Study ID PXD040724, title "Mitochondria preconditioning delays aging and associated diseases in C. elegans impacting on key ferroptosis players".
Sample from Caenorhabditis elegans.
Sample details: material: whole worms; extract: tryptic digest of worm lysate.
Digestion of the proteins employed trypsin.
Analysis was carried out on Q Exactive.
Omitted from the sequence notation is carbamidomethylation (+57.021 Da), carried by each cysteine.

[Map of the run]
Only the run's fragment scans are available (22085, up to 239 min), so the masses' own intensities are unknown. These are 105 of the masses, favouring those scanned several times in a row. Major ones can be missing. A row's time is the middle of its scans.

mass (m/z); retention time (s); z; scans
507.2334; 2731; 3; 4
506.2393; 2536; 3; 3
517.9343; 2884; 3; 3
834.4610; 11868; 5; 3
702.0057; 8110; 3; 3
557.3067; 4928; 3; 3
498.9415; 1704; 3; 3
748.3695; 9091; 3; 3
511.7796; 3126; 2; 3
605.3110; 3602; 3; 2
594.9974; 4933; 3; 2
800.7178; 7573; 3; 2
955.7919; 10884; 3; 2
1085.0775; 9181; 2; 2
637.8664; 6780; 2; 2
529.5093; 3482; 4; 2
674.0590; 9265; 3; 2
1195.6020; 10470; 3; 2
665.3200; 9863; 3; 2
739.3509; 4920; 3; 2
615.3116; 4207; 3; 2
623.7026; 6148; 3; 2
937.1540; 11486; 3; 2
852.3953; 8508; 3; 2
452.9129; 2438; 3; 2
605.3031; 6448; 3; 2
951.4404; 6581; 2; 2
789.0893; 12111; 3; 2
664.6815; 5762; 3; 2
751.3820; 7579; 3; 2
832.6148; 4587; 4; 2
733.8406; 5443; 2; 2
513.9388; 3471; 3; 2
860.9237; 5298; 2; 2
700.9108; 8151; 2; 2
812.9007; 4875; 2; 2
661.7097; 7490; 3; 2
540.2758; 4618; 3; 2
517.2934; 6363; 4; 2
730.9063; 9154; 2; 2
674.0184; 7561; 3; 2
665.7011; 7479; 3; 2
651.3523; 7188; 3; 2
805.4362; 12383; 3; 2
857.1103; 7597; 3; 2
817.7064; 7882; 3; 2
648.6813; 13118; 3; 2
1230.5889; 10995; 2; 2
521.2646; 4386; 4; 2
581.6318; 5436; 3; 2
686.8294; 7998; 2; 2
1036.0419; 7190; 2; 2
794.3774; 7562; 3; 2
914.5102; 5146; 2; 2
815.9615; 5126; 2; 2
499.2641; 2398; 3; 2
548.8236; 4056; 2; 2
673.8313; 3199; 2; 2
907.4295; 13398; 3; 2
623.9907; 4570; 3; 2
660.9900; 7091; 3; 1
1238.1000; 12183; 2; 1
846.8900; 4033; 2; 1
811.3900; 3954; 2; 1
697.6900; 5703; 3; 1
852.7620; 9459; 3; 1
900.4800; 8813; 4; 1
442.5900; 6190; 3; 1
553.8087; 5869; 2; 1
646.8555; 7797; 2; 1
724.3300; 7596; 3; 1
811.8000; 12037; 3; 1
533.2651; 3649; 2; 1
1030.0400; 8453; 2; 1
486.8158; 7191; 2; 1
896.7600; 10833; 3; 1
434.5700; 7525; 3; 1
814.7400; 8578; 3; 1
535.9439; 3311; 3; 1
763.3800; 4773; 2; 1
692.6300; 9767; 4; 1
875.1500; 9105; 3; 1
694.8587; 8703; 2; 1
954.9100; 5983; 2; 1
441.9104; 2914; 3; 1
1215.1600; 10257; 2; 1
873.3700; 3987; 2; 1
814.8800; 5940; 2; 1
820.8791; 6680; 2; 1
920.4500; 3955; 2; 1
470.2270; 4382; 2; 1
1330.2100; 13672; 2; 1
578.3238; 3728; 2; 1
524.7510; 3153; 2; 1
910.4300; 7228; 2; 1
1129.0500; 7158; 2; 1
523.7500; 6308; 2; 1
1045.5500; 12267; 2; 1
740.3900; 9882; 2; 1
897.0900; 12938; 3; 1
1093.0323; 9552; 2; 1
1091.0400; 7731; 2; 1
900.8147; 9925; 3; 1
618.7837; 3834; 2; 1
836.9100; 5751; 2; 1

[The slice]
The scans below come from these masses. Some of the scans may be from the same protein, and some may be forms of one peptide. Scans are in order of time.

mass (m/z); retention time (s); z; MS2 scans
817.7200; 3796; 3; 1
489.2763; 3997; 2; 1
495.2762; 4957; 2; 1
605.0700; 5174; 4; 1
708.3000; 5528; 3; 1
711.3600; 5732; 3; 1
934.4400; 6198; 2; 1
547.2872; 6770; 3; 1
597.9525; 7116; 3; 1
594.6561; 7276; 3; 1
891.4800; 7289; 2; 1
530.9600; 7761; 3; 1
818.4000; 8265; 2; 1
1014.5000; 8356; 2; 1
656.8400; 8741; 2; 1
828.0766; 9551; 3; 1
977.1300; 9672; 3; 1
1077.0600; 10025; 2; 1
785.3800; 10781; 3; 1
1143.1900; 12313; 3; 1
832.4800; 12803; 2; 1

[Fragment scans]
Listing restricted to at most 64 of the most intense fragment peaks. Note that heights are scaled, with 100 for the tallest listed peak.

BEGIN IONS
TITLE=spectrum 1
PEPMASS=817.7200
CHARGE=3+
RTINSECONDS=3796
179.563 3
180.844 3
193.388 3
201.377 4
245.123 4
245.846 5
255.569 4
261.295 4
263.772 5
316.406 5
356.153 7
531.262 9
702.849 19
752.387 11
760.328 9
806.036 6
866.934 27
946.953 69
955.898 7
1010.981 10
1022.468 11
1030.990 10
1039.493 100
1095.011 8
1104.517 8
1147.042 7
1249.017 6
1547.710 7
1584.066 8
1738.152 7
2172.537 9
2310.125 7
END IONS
What each peak is: b4-H2O = 356.15, y4 = 531.26, y11(2+) = 702.85, y12(2+) = 752.39, y6 = 760.33, y14(2+) = 866.93, y15(2+) = 946.95, y16(2+) = 1010.98, y17-NH3(2+) = 1030.99, y17(2+) = 1039.49, y18-NH3(2+) = 1095.01, y19(2+) = 1147.04
Match: TGSQGQCTQVRVEFINDQNNR
Chance of being right: 90%
Protein: Small ribosomal subunit protein eS28 (rps-28, Q95Y04)

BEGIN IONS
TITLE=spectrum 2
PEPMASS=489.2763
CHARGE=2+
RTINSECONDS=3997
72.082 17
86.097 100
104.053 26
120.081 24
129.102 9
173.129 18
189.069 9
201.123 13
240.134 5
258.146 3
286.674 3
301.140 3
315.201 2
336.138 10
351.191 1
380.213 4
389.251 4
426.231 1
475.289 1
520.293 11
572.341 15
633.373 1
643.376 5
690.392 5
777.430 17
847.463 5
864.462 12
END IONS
What each peak is: immonium L/I = 86.10, immonium M = 104.05, a2 = 173.13, b2 = 201.12, int SGL-H2O = 240.13, int SGL = 258.15, y7-H2O(2+) = 380.21, y3 = 389.25, y4 = 520.29, y5 = 633.37, y6 = 690.39, y7 = 777.43, y8 = 864.46
Match: ISSGLMLTR
Chance of being right: 99%
Protein: Dimethylglycine dehydrogenase, mitochondrial (CELE_Y37E3.17, A0A486WWC6)
Likely also present: MGFAPSLQK/2 at m/z 489.76, with b2 = 189.07, b3 = 336.14, y4 = 475.29, y5 = 572.34, y6 = 643.38, y8 = 847.46

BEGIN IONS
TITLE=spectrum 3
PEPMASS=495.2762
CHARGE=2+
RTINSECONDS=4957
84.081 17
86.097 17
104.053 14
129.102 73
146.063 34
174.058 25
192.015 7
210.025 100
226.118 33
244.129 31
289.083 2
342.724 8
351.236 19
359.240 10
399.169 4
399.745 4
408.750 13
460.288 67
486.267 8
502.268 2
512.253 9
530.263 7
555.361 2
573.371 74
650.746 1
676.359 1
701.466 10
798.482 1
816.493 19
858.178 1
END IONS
What each peak is: immonium K-NH3 = 84.08, immonium L/I = 86.10, immonium M = 104.05, a1 = 146.06, b1 = 174.06, int DK = 244.13, b2 = 289.08, y6-NH3(2+) = 342.72, y6(2+) = 351.24, y3 = 359.24, b3-H2O = 399.17, y7-H2O(2+) = 399.75, y7(2+) = 408.75, y4 = 460.29, precursor-H2O(2+) = 486.27, a4 = 502.27, b4-H2O = 512.25, b4 = 530.26, y5-H2O = 555.36, y5 = 573.37, y6 = 701.47, y7-H2O = 798.48, y7 = 816.49
Match: [Acetyl]-MDKLTLAR
Chance of being right: 99%
Protein: Small ribosomal subunit protein eS28 (rps-28, Q95Y04)

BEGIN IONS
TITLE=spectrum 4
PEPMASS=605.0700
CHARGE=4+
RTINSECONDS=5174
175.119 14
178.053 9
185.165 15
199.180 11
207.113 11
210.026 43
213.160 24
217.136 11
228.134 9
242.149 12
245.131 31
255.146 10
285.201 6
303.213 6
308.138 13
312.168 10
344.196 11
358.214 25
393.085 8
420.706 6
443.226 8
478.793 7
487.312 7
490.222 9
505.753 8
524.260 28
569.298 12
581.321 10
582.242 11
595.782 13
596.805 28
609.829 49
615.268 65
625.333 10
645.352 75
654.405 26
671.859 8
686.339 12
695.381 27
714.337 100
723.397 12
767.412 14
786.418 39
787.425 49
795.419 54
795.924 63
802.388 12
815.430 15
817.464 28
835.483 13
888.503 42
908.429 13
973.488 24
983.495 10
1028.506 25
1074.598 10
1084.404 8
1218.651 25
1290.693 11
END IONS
What each peak is: y1 = 175.12, int VL-CO = 185.17, int VL = 213.16, int GVA = 228.13, y2-H2O = 285.20, y2 = 303.21, b5(2+) = 308.14, b10-H2O(2+) = 505.75, y10(2+) = 581.32, y11(2+) = 609.83, b5 = 615.27, y12(2+) = 645.35, y5 = 654.41, a6 = 686.34, b6 = 714.34, y14(2+) = 723.40, y16-H2O(2+) = 786.42, y16(2+) = 795.42, y16(2+) isotope = 795.92, y6 = 817.46, y7 = 888.50, b10 = 1028.51, y9 = 1074.60, y11 = 1218.65
Match: HVFACVLGSGVAGSSVAYHLTKR picked at isotope +1
Chance of being right: 99%
Protein: Dimethylglycine dehydrogenase, mitochondrial (CELE_Y37E3.17, A0A486WWC6)

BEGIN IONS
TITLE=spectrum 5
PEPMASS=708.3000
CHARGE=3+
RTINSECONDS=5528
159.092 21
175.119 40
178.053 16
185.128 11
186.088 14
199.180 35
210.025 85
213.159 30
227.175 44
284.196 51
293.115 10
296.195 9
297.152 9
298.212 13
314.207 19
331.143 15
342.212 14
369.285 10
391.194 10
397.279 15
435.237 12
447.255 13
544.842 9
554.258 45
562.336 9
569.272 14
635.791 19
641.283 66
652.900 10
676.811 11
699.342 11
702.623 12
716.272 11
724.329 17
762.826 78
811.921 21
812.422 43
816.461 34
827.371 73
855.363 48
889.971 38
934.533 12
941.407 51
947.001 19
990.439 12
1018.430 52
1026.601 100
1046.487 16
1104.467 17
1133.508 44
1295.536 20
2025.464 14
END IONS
What each peak is: immonium W = 159.09, y1 = 175.12, y3 = 391.19, y4 = 554.26, y5 = 641.28, b6 = 724.33, y6 = 827.37, b7 = 855.36, y7 = 941.41, a8 = 990.44, b8 = 1018.43, y8 = 1104.47, b10 = 1295.54
Match: SRETYSMYYNWSYTDR picked at isotope +1
Chance of being right: 99%
Protein: Dimethylglycine dehydrogenase, mitochondrial (CELE_Y37E3.17, A0A486WWC6)

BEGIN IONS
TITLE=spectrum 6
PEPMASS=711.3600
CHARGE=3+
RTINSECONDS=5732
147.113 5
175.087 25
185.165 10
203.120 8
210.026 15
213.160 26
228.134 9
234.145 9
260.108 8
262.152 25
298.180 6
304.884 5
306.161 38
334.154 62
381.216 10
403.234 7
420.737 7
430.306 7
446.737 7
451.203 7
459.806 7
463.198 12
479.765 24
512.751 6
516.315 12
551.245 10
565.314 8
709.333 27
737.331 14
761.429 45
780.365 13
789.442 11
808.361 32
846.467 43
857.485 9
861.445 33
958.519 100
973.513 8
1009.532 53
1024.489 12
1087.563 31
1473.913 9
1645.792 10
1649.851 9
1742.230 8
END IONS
What each peak is: y1 = 147.11, b2 = 228.13, y4 = 403.23, b8(2+) = 512.75, y5 = 516.32, y8 = 789.44, y9 = 846.47, y10 = 1009.53, b8 = 1024.49
Match: INMKPYNYVYGSSVLGAQK
Chance of being right: 90%
Protein: Beta,beta-carotene 9',10'-oxygenase (bcmo-2, Q9TXT9)

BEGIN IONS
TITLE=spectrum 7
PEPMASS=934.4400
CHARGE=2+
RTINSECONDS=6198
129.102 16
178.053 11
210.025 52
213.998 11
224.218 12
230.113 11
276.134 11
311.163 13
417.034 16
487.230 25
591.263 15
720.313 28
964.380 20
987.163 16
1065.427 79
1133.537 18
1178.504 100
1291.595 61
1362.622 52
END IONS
What each peak is: b3 = 230.11, int AGF = 276.13, b6-H2O = 487.23, y5 = 591.26, y6 = 720.31, y8 = 964.38, y9 = 1065.43, y10 = 1178.50, y11 = 1291.60, y12 = 1362.62
Match: ASAAGFAILTEDENACAR picked at isotope +1
Chance of being right: 90%
Protein: UNC-45 (unc-45, G5EG62)

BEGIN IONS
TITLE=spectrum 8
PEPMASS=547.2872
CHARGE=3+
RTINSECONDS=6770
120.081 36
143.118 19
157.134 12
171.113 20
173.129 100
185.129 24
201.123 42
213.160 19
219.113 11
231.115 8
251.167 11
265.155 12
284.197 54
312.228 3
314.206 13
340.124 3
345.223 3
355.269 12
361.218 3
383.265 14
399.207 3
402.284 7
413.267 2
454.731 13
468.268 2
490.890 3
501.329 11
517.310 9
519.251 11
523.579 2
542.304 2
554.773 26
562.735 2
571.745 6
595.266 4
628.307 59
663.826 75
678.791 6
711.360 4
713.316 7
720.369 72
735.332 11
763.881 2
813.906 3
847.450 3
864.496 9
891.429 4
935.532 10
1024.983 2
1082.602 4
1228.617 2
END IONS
What each peak is: immonium F = 120.08, int LA-CO = 157.13, a2 = 173.13, int LA = 185.13, b2 = 201.12, int AF = 219.11, y4(2+) = 251.17, b3 = 314.21, y7(2+) = 454.73, y4 = 501.33, y8(2+) = 519.25, y9(2+) = 554.77, y10(2+) = 628.31, y11(2+) = 663.83, y12-H2O(2+) = 711.36, y12(2+) = 720.37, y7-NH3 = 891.43
Match: SLLAFAEYEDLRGR
Chance of being right: 99%
Protein: UNC-45 (unc-45, G5EG62)

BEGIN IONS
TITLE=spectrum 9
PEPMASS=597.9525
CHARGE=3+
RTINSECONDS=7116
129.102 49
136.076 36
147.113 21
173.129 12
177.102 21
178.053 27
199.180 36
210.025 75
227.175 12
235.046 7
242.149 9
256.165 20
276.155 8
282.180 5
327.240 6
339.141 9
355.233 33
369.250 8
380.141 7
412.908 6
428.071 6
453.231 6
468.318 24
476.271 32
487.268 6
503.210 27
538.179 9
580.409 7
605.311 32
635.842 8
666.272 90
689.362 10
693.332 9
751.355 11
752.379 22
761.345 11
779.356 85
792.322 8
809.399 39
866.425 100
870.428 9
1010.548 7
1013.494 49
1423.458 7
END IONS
What each peak is: y1-H2O = 129.10, immonium Y = 136.08, y1 = 147.11, y2 = 276.16, y4 = 476.27, b5 = 503.21, y5 = 605.31, b6 = 666.27, y6 = 752.38, b7-H2O = 761.35, b7 = 779.36, y7 = 809.40, y8 = 866.43, y9 = 1013.49
Match: KSGDDYLFGGFESLEK
Chance of being right: 99%
Protein: Dimethylglycine dehydrogenase, mitochondrial (CELE_Y37E3.17, A0A486WWC6)

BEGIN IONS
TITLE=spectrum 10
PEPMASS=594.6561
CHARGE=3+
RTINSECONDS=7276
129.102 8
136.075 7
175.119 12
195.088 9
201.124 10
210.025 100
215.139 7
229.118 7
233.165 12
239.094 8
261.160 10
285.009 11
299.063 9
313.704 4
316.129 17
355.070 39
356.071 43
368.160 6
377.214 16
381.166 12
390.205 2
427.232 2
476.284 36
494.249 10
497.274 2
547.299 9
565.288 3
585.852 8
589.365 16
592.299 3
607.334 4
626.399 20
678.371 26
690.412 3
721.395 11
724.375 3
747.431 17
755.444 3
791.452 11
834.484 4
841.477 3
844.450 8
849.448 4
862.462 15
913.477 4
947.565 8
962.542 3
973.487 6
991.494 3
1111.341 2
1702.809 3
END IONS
What each peak is: y1 = 175.12, b2 = 195.09, y3 = 377.21, b3 = 381.17, y4 = 476.28, b4 = 494.25, y5 = 589.37, b5 = 607.33, b6 = 678.37, y6 = 690.41, y7 = 747.43, b7 = 791.45, y8-H2O = 844.45, y8 = 862.46, y9-H2O = 973.49, y9 = 991.49
Match: GHWIIALEDGTLVTTR
Chance of being right: 99%
Protein: Dimethylglycine dehydrogenase, mitochondrial (CELE_Y37E3.17, A0A486WWC6)

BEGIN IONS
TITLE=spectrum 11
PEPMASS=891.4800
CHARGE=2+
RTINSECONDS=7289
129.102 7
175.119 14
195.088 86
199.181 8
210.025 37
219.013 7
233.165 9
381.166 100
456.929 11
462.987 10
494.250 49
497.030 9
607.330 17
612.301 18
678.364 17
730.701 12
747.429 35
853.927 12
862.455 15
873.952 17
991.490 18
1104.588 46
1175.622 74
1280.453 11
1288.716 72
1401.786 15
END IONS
The same neutral mass as scan 10, at another charge and at about the same time. The peaks in common include scan 10's b3, b4, b5, b6, y1, y7, y8 and y9.
What each peak is: y1 = 175.12, b2 = 195.09, b3 = 381.17, b4 = 494.25, b5 = 607.33, b6 = 678.36, y7 = 747.43, y8 = 862.46, y9 = 991.49, y10 = 1104.59, y11 = 1175.62, y12 = 1288.72, y13 = 1401.79
Match: GHWIIALEDGTLVTTR
Chance of being right: 99%
Protein: Dimethylglycine dehydrogenase, mitochondrial (CELE_Y37E3.17, A0A486WWC6)

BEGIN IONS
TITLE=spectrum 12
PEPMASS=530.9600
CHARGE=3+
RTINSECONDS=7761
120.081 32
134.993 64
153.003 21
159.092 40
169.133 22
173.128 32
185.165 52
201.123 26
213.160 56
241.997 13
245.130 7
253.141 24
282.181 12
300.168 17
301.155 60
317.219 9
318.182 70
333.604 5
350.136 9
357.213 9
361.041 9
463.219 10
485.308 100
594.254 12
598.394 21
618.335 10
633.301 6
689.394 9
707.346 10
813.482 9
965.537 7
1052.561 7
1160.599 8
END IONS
What each peak is: b2 = 245.13, int IPA = 282.18, y3 = 317.22, int DYA = 350.14, int DYAI = 463.22, y5 = 485.31, b5 = 594.25, y6 = 598.39, b6 = 707.35, y8 = 813.48
Match: LMDYAIASQIPALGK
Chance of being right: 99%
Protein: Dimethylglycine dehydrogenase, mitochondrial (CELE_Y37E3.17, A0A486WWC6)

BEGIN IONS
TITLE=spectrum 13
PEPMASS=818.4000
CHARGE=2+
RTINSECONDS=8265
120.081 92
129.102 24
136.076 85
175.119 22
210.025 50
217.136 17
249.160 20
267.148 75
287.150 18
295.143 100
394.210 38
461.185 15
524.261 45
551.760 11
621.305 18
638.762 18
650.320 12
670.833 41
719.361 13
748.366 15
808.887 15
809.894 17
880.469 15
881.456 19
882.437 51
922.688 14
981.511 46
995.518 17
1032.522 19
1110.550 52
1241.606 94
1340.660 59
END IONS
What each peak is: immonium F = 120.08, immonium Y = 136.08, y1 = 175.12, a2 = 267.15, b2 = 295.14, b3 = 394.21, y3 = 524.26, y9(2+) = 621.31, y10(2+) = 670.83, precursor-H2O(2+) = 808.89, y6 = 880.47, y7 = 981.51, y8 = 1110.55, y9 = 1241.61, y10 = 1340.66
Match: FFVMETLKDWYR picked at isotope +1
Chance of being right: 99%
Protein: Putative tricarboxylate transport protein, mitochondrial (K11H3.3, P34519)

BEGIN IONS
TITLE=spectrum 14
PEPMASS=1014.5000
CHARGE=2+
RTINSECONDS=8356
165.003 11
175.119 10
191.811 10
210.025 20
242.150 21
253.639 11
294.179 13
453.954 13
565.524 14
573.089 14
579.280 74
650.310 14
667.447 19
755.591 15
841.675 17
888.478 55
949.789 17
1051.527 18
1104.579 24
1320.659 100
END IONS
What each peak is: b3 = 242.15, y5 = 579.28, y8 = 888.48, y9 = 1051.53, y12 = 1320.66
Match: AAVFSMTPDGYPLVGPYDK
Chance of being right: 90%
Protein: Dimethylglycine dehydrogenase, mitochondrial (CELE_Y37E3.17, A0A486WWC6)

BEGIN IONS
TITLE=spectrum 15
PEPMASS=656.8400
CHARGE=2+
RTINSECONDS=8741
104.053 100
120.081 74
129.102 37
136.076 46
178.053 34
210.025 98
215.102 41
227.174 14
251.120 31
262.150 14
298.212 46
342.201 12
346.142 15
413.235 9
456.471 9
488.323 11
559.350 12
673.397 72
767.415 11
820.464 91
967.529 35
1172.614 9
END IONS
What each peak is: immonium M = 104.05, immonium F = 120.08, b2 = 215.10, int LI = 227.17, y2 = 262.15, int ALI = 298.21, b3 = 346.14, y4 = 488.32, y5 = 559.35, y6 = 673.40, y7 = 820.46, y8 = 967.53
Match: VDMFFNALISR
Chance of being right: 99%
Protein: UNC-45 (unc-45, G5EG62)

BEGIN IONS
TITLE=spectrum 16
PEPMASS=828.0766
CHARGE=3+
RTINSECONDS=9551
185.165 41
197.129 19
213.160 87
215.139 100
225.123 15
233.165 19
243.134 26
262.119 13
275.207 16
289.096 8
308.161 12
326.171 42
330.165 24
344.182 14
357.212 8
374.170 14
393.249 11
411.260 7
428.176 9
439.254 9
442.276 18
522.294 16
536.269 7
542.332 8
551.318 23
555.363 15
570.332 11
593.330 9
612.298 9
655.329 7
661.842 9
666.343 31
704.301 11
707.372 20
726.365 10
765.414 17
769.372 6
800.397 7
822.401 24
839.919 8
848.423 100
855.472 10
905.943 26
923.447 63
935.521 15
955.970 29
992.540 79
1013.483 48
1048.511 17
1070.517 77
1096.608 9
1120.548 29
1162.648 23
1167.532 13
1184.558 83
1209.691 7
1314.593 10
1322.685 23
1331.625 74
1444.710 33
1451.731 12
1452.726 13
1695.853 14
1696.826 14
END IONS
What each peak is: a2 = 215.14, b2-H2O = 225.12, b2 = 243.13, y2 = 275.21, b3-H2O = 326.17, int TLD = 330.17, b3 = 344.18, int PFE = 374.17, int DTNP = 428.18, b4-H2O = 439.25, y4 = 551.32, b6-H2O = 655.33, y12(2+) = 661.84, y5 = 666.34, y13(2+) = 726.37, y6 = 765.41, b7-H2O = 769.37, precursor-NH3(3+) = 822.40, y15-NH3(2+) = 839.92, y15(2+) = 848.42, y8 = 935.52, y17(2+) = 955.97, y9 = 992.54, y18(2+) = 1013.48, y20(2+) = 1120.55, y11 = 1162.65, y12 = 1322.69, y13 = 1451.73, y13 isotope = 1452.73, y15 = 1695.85
Match: ELTLDTNPFECGIGGLVDFEKK
Chance of being right: 99%
Protein: Dimethylglycine dehydrogenase, mitochondrial (CELE_Y37E3.17, A0A486WWC6)
Likely also present: VLLFNFTDNAFEVK/2 at m/z 828.93, with b2 = 213.16, y4 = 522.29, y5 = 593.33, y6 = 707.37, y8 = 923.45, y9 = 1070.52, y10 = 1184.56, y11 = 1331.63, y12 = 1444.71

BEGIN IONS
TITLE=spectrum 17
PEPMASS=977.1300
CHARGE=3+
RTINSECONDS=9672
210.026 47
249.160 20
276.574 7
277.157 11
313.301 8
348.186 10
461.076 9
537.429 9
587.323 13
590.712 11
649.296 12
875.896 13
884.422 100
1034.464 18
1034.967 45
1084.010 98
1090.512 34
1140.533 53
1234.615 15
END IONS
What each peak is: a2 = 249.16, b2 = 277.16, b3 = 348.19, b5 = 649.30, y18(2+) = 1034.46, y18(2+) isotope = 1034.97, y19(2+) = 1084.01, y20(2+) = 1140.53
Match: YLADWIVDGEPPAELFDTDASRYER picked at isotope +1
Chance of being right: 60%
Runners-up: something else, 40%
Protein: Dimethylglycine dehydrogenase, mitochondrial (CELE_Y37E3.17, A0A486WWC6), if the peptide is right

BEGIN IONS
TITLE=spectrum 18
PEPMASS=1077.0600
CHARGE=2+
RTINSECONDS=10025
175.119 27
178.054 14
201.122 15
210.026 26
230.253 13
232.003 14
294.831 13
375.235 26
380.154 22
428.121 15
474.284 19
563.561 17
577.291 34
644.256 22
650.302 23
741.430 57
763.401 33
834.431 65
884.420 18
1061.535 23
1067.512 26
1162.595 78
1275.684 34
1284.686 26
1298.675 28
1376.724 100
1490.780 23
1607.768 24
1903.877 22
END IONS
What each peak is: y1 = 175.12, int SL = 201.12, y3 = 375.24, y5 = 577.29, y7 = 763.40, y8 = 834.43, y11 = 1162.60, y12 = 1275.68, y13 = 1376.72
Match: ANYDSLLTLTNLASVSDSIR
Chance of being right: 90%
Protein: UNC-45 (unc-45, G5EG62)

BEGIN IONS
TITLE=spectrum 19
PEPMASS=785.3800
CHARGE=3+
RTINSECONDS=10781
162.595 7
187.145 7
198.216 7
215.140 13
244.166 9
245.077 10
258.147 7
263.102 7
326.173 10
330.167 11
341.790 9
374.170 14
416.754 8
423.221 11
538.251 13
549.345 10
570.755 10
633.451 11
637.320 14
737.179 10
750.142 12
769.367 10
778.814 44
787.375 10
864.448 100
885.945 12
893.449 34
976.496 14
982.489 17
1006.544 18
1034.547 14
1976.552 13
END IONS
Relative to scan 16, the neutral mass is about 128.09 Da lighter. Moved by the same mass: scan 16's y4 to 423.22 (y3 here), y5 to 538.25 (y4 here), y6 to 637.32 (y5 here), y9 to 864.45 (y8 here), y11 to 1034.55 (y10 here).
What each peak is: a2 = 215.14, y2-H2O = 258.15, int DF = 263.10, b3-H2O = 326.17, int TLD = 330.17, int PFE = 374.17, y3 = 423.22, y4 = 538.25, y5 = 637.32, b7-H2O = 769.37, b7 = 787.38, y8 = 864.45, y10 = 1034.55
Match: ELTLDTNPFECGIGGLVDFEK
Chance of being right: 90%
Protein: Dimethylglycine dehydrogenase, mitochondrial (CELE_Y37E3.17, A0A486WWC6)

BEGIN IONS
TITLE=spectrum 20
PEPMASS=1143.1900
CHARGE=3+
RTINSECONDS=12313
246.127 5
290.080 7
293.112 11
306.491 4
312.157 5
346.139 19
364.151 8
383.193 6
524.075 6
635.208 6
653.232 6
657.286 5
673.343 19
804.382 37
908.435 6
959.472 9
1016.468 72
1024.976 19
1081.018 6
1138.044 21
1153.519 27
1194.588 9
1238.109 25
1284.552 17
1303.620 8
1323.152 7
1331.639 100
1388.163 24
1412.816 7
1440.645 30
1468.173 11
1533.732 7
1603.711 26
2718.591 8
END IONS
What each peak is: none
Match: none found

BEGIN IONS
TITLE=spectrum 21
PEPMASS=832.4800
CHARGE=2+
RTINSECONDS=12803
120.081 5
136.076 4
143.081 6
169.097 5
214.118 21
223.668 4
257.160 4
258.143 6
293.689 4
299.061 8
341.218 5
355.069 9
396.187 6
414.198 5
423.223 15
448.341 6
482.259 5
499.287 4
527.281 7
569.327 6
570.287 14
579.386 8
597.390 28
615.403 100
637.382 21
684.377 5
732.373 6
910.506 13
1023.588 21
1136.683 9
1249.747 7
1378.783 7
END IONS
What each peak is: immonium F = 120.08, b2 = 143.08, b3 = 214.12, y2-H2O = 258.14, int LLN = 341.22, b5-H2O = 396.19, b5 = 414.20, y3 = 423.22, a6 = 499.29, b6 = 527.28, y4 = 570.29, y7 = 910.51, y8 = 1023.59, y9 = 1136.68, y10 = 1249.75, y11 = 1378.78
Match: AAAAELLLNLLFFEK picked at isotope +1
Chance of being right: 99%
Protein: UNC-45 (unc-45, G5EG62)

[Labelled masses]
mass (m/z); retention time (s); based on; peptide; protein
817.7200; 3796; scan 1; TGSQGQCTQVRVEFINDQNNR; rps-28
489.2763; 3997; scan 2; ISSGLMLTR; Dimethylglycine dehydrogenase, mitochondrial (A0A486WWC6)
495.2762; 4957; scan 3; [Acetyl]-MDKLTLAR; rps-28
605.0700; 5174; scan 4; HVFACVLGSGVAGSSVAYHLTKR picked at isotope +1; Dimethylglycine dehydrogenase, mitochondrial (A0A486WWC6)
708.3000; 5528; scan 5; SRETYSMYYNWSYTDR picked at isotope +1; Dimethylglycine dehydrogenase, mitochondrial (A0A486WWC6)
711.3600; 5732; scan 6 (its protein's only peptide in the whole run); INMKPYNYVYGSSVLGAQK; bcmo-2 (rests on one peptide)
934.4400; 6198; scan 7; ASAAGFAILTEDENACAR picked at isotope +1; unc-45
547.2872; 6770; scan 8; SLLAFAEYEDLRGR; unc-45
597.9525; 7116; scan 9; KSGDDYLFGGFESLEK; Dimethylglycine dehydrogenase, mitochondrial (A0A486WWC6)
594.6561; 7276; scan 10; GHWIIALEDGTLVTTR; Dimethylglycine dehydrogenase, mitochondrial (A0A486WWC6)
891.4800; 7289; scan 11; GHWIIALEDGTLVTTR; Dimethylglycine dehydrogenase, mitochondrial (A0A486WWC6)
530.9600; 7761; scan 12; LMDYAIASQIPALGK; Dimethylglycine dehydrogenase, mitochondrial (A0A486WWC6)
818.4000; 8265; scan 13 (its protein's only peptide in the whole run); FFVMETLKDWYR picked at isotope +1; K11H3.3 (rests on one peptide)
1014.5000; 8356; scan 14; AAVFSMTPDGYPLVGPYDK; Dimethylglycine dehydrogenase, mitochondrial (A0A486WWC6)
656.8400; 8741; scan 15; VDMFFNALISR; unc-45
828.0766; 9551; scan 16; ELTLDTNPFECGIGGLVDFEKK; Dimethylglycine dehydrogenase, mitochondrial (A0A486WWC6)
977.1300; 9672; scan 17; YLADWIVDGEPPAELFDTDASRYER picked at isotope +1 (uncertain); Dimethylglycine dehydrogenase, mitochondrial (A0A486WWC6), if the peptide is right
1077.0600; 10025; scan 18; ANYDSLLTLTNLASVSDSIR; unc-45
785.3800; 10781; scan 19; ELTLDTNPFECGIGGLVDFEK; Dimethylglycine dehydrogenase, mitochondrial (A0A486WWC6)
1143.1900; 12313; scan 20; unassigned; -
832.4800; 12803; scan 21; AAAAELLLNLLFFEK picked at isotope +1; unc-45

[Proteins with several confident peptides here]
- Scans 1 and 3: 2 peptides of Small ribosomal subunit protein eS28 (rps-28, Q95Y04). These scans cover residues 1-8 and 16-36 of its 65 residues.
- Scans 2, 4, 5, 9, 10, 11, 12, 14, 16 and 19: 9 peptides of Dimethylglycine dehydrogenase, mitochondrial (CELE_Y37E3.17, A0A486WWC6). These scans cover residues 27-49, 220-235, 291-306, 356-374, 430-445, 525-548 and 708-729 of its 840 residues. Scan 17 may belong here too.
- Scans 7, 8, 15, 18 and 21: 5 peptides of UNC-45 (unc-45, G5EG62). These scans cover residues 393-403, 669-682, 748-767, 793-807 and 838-855 of its 961 residues.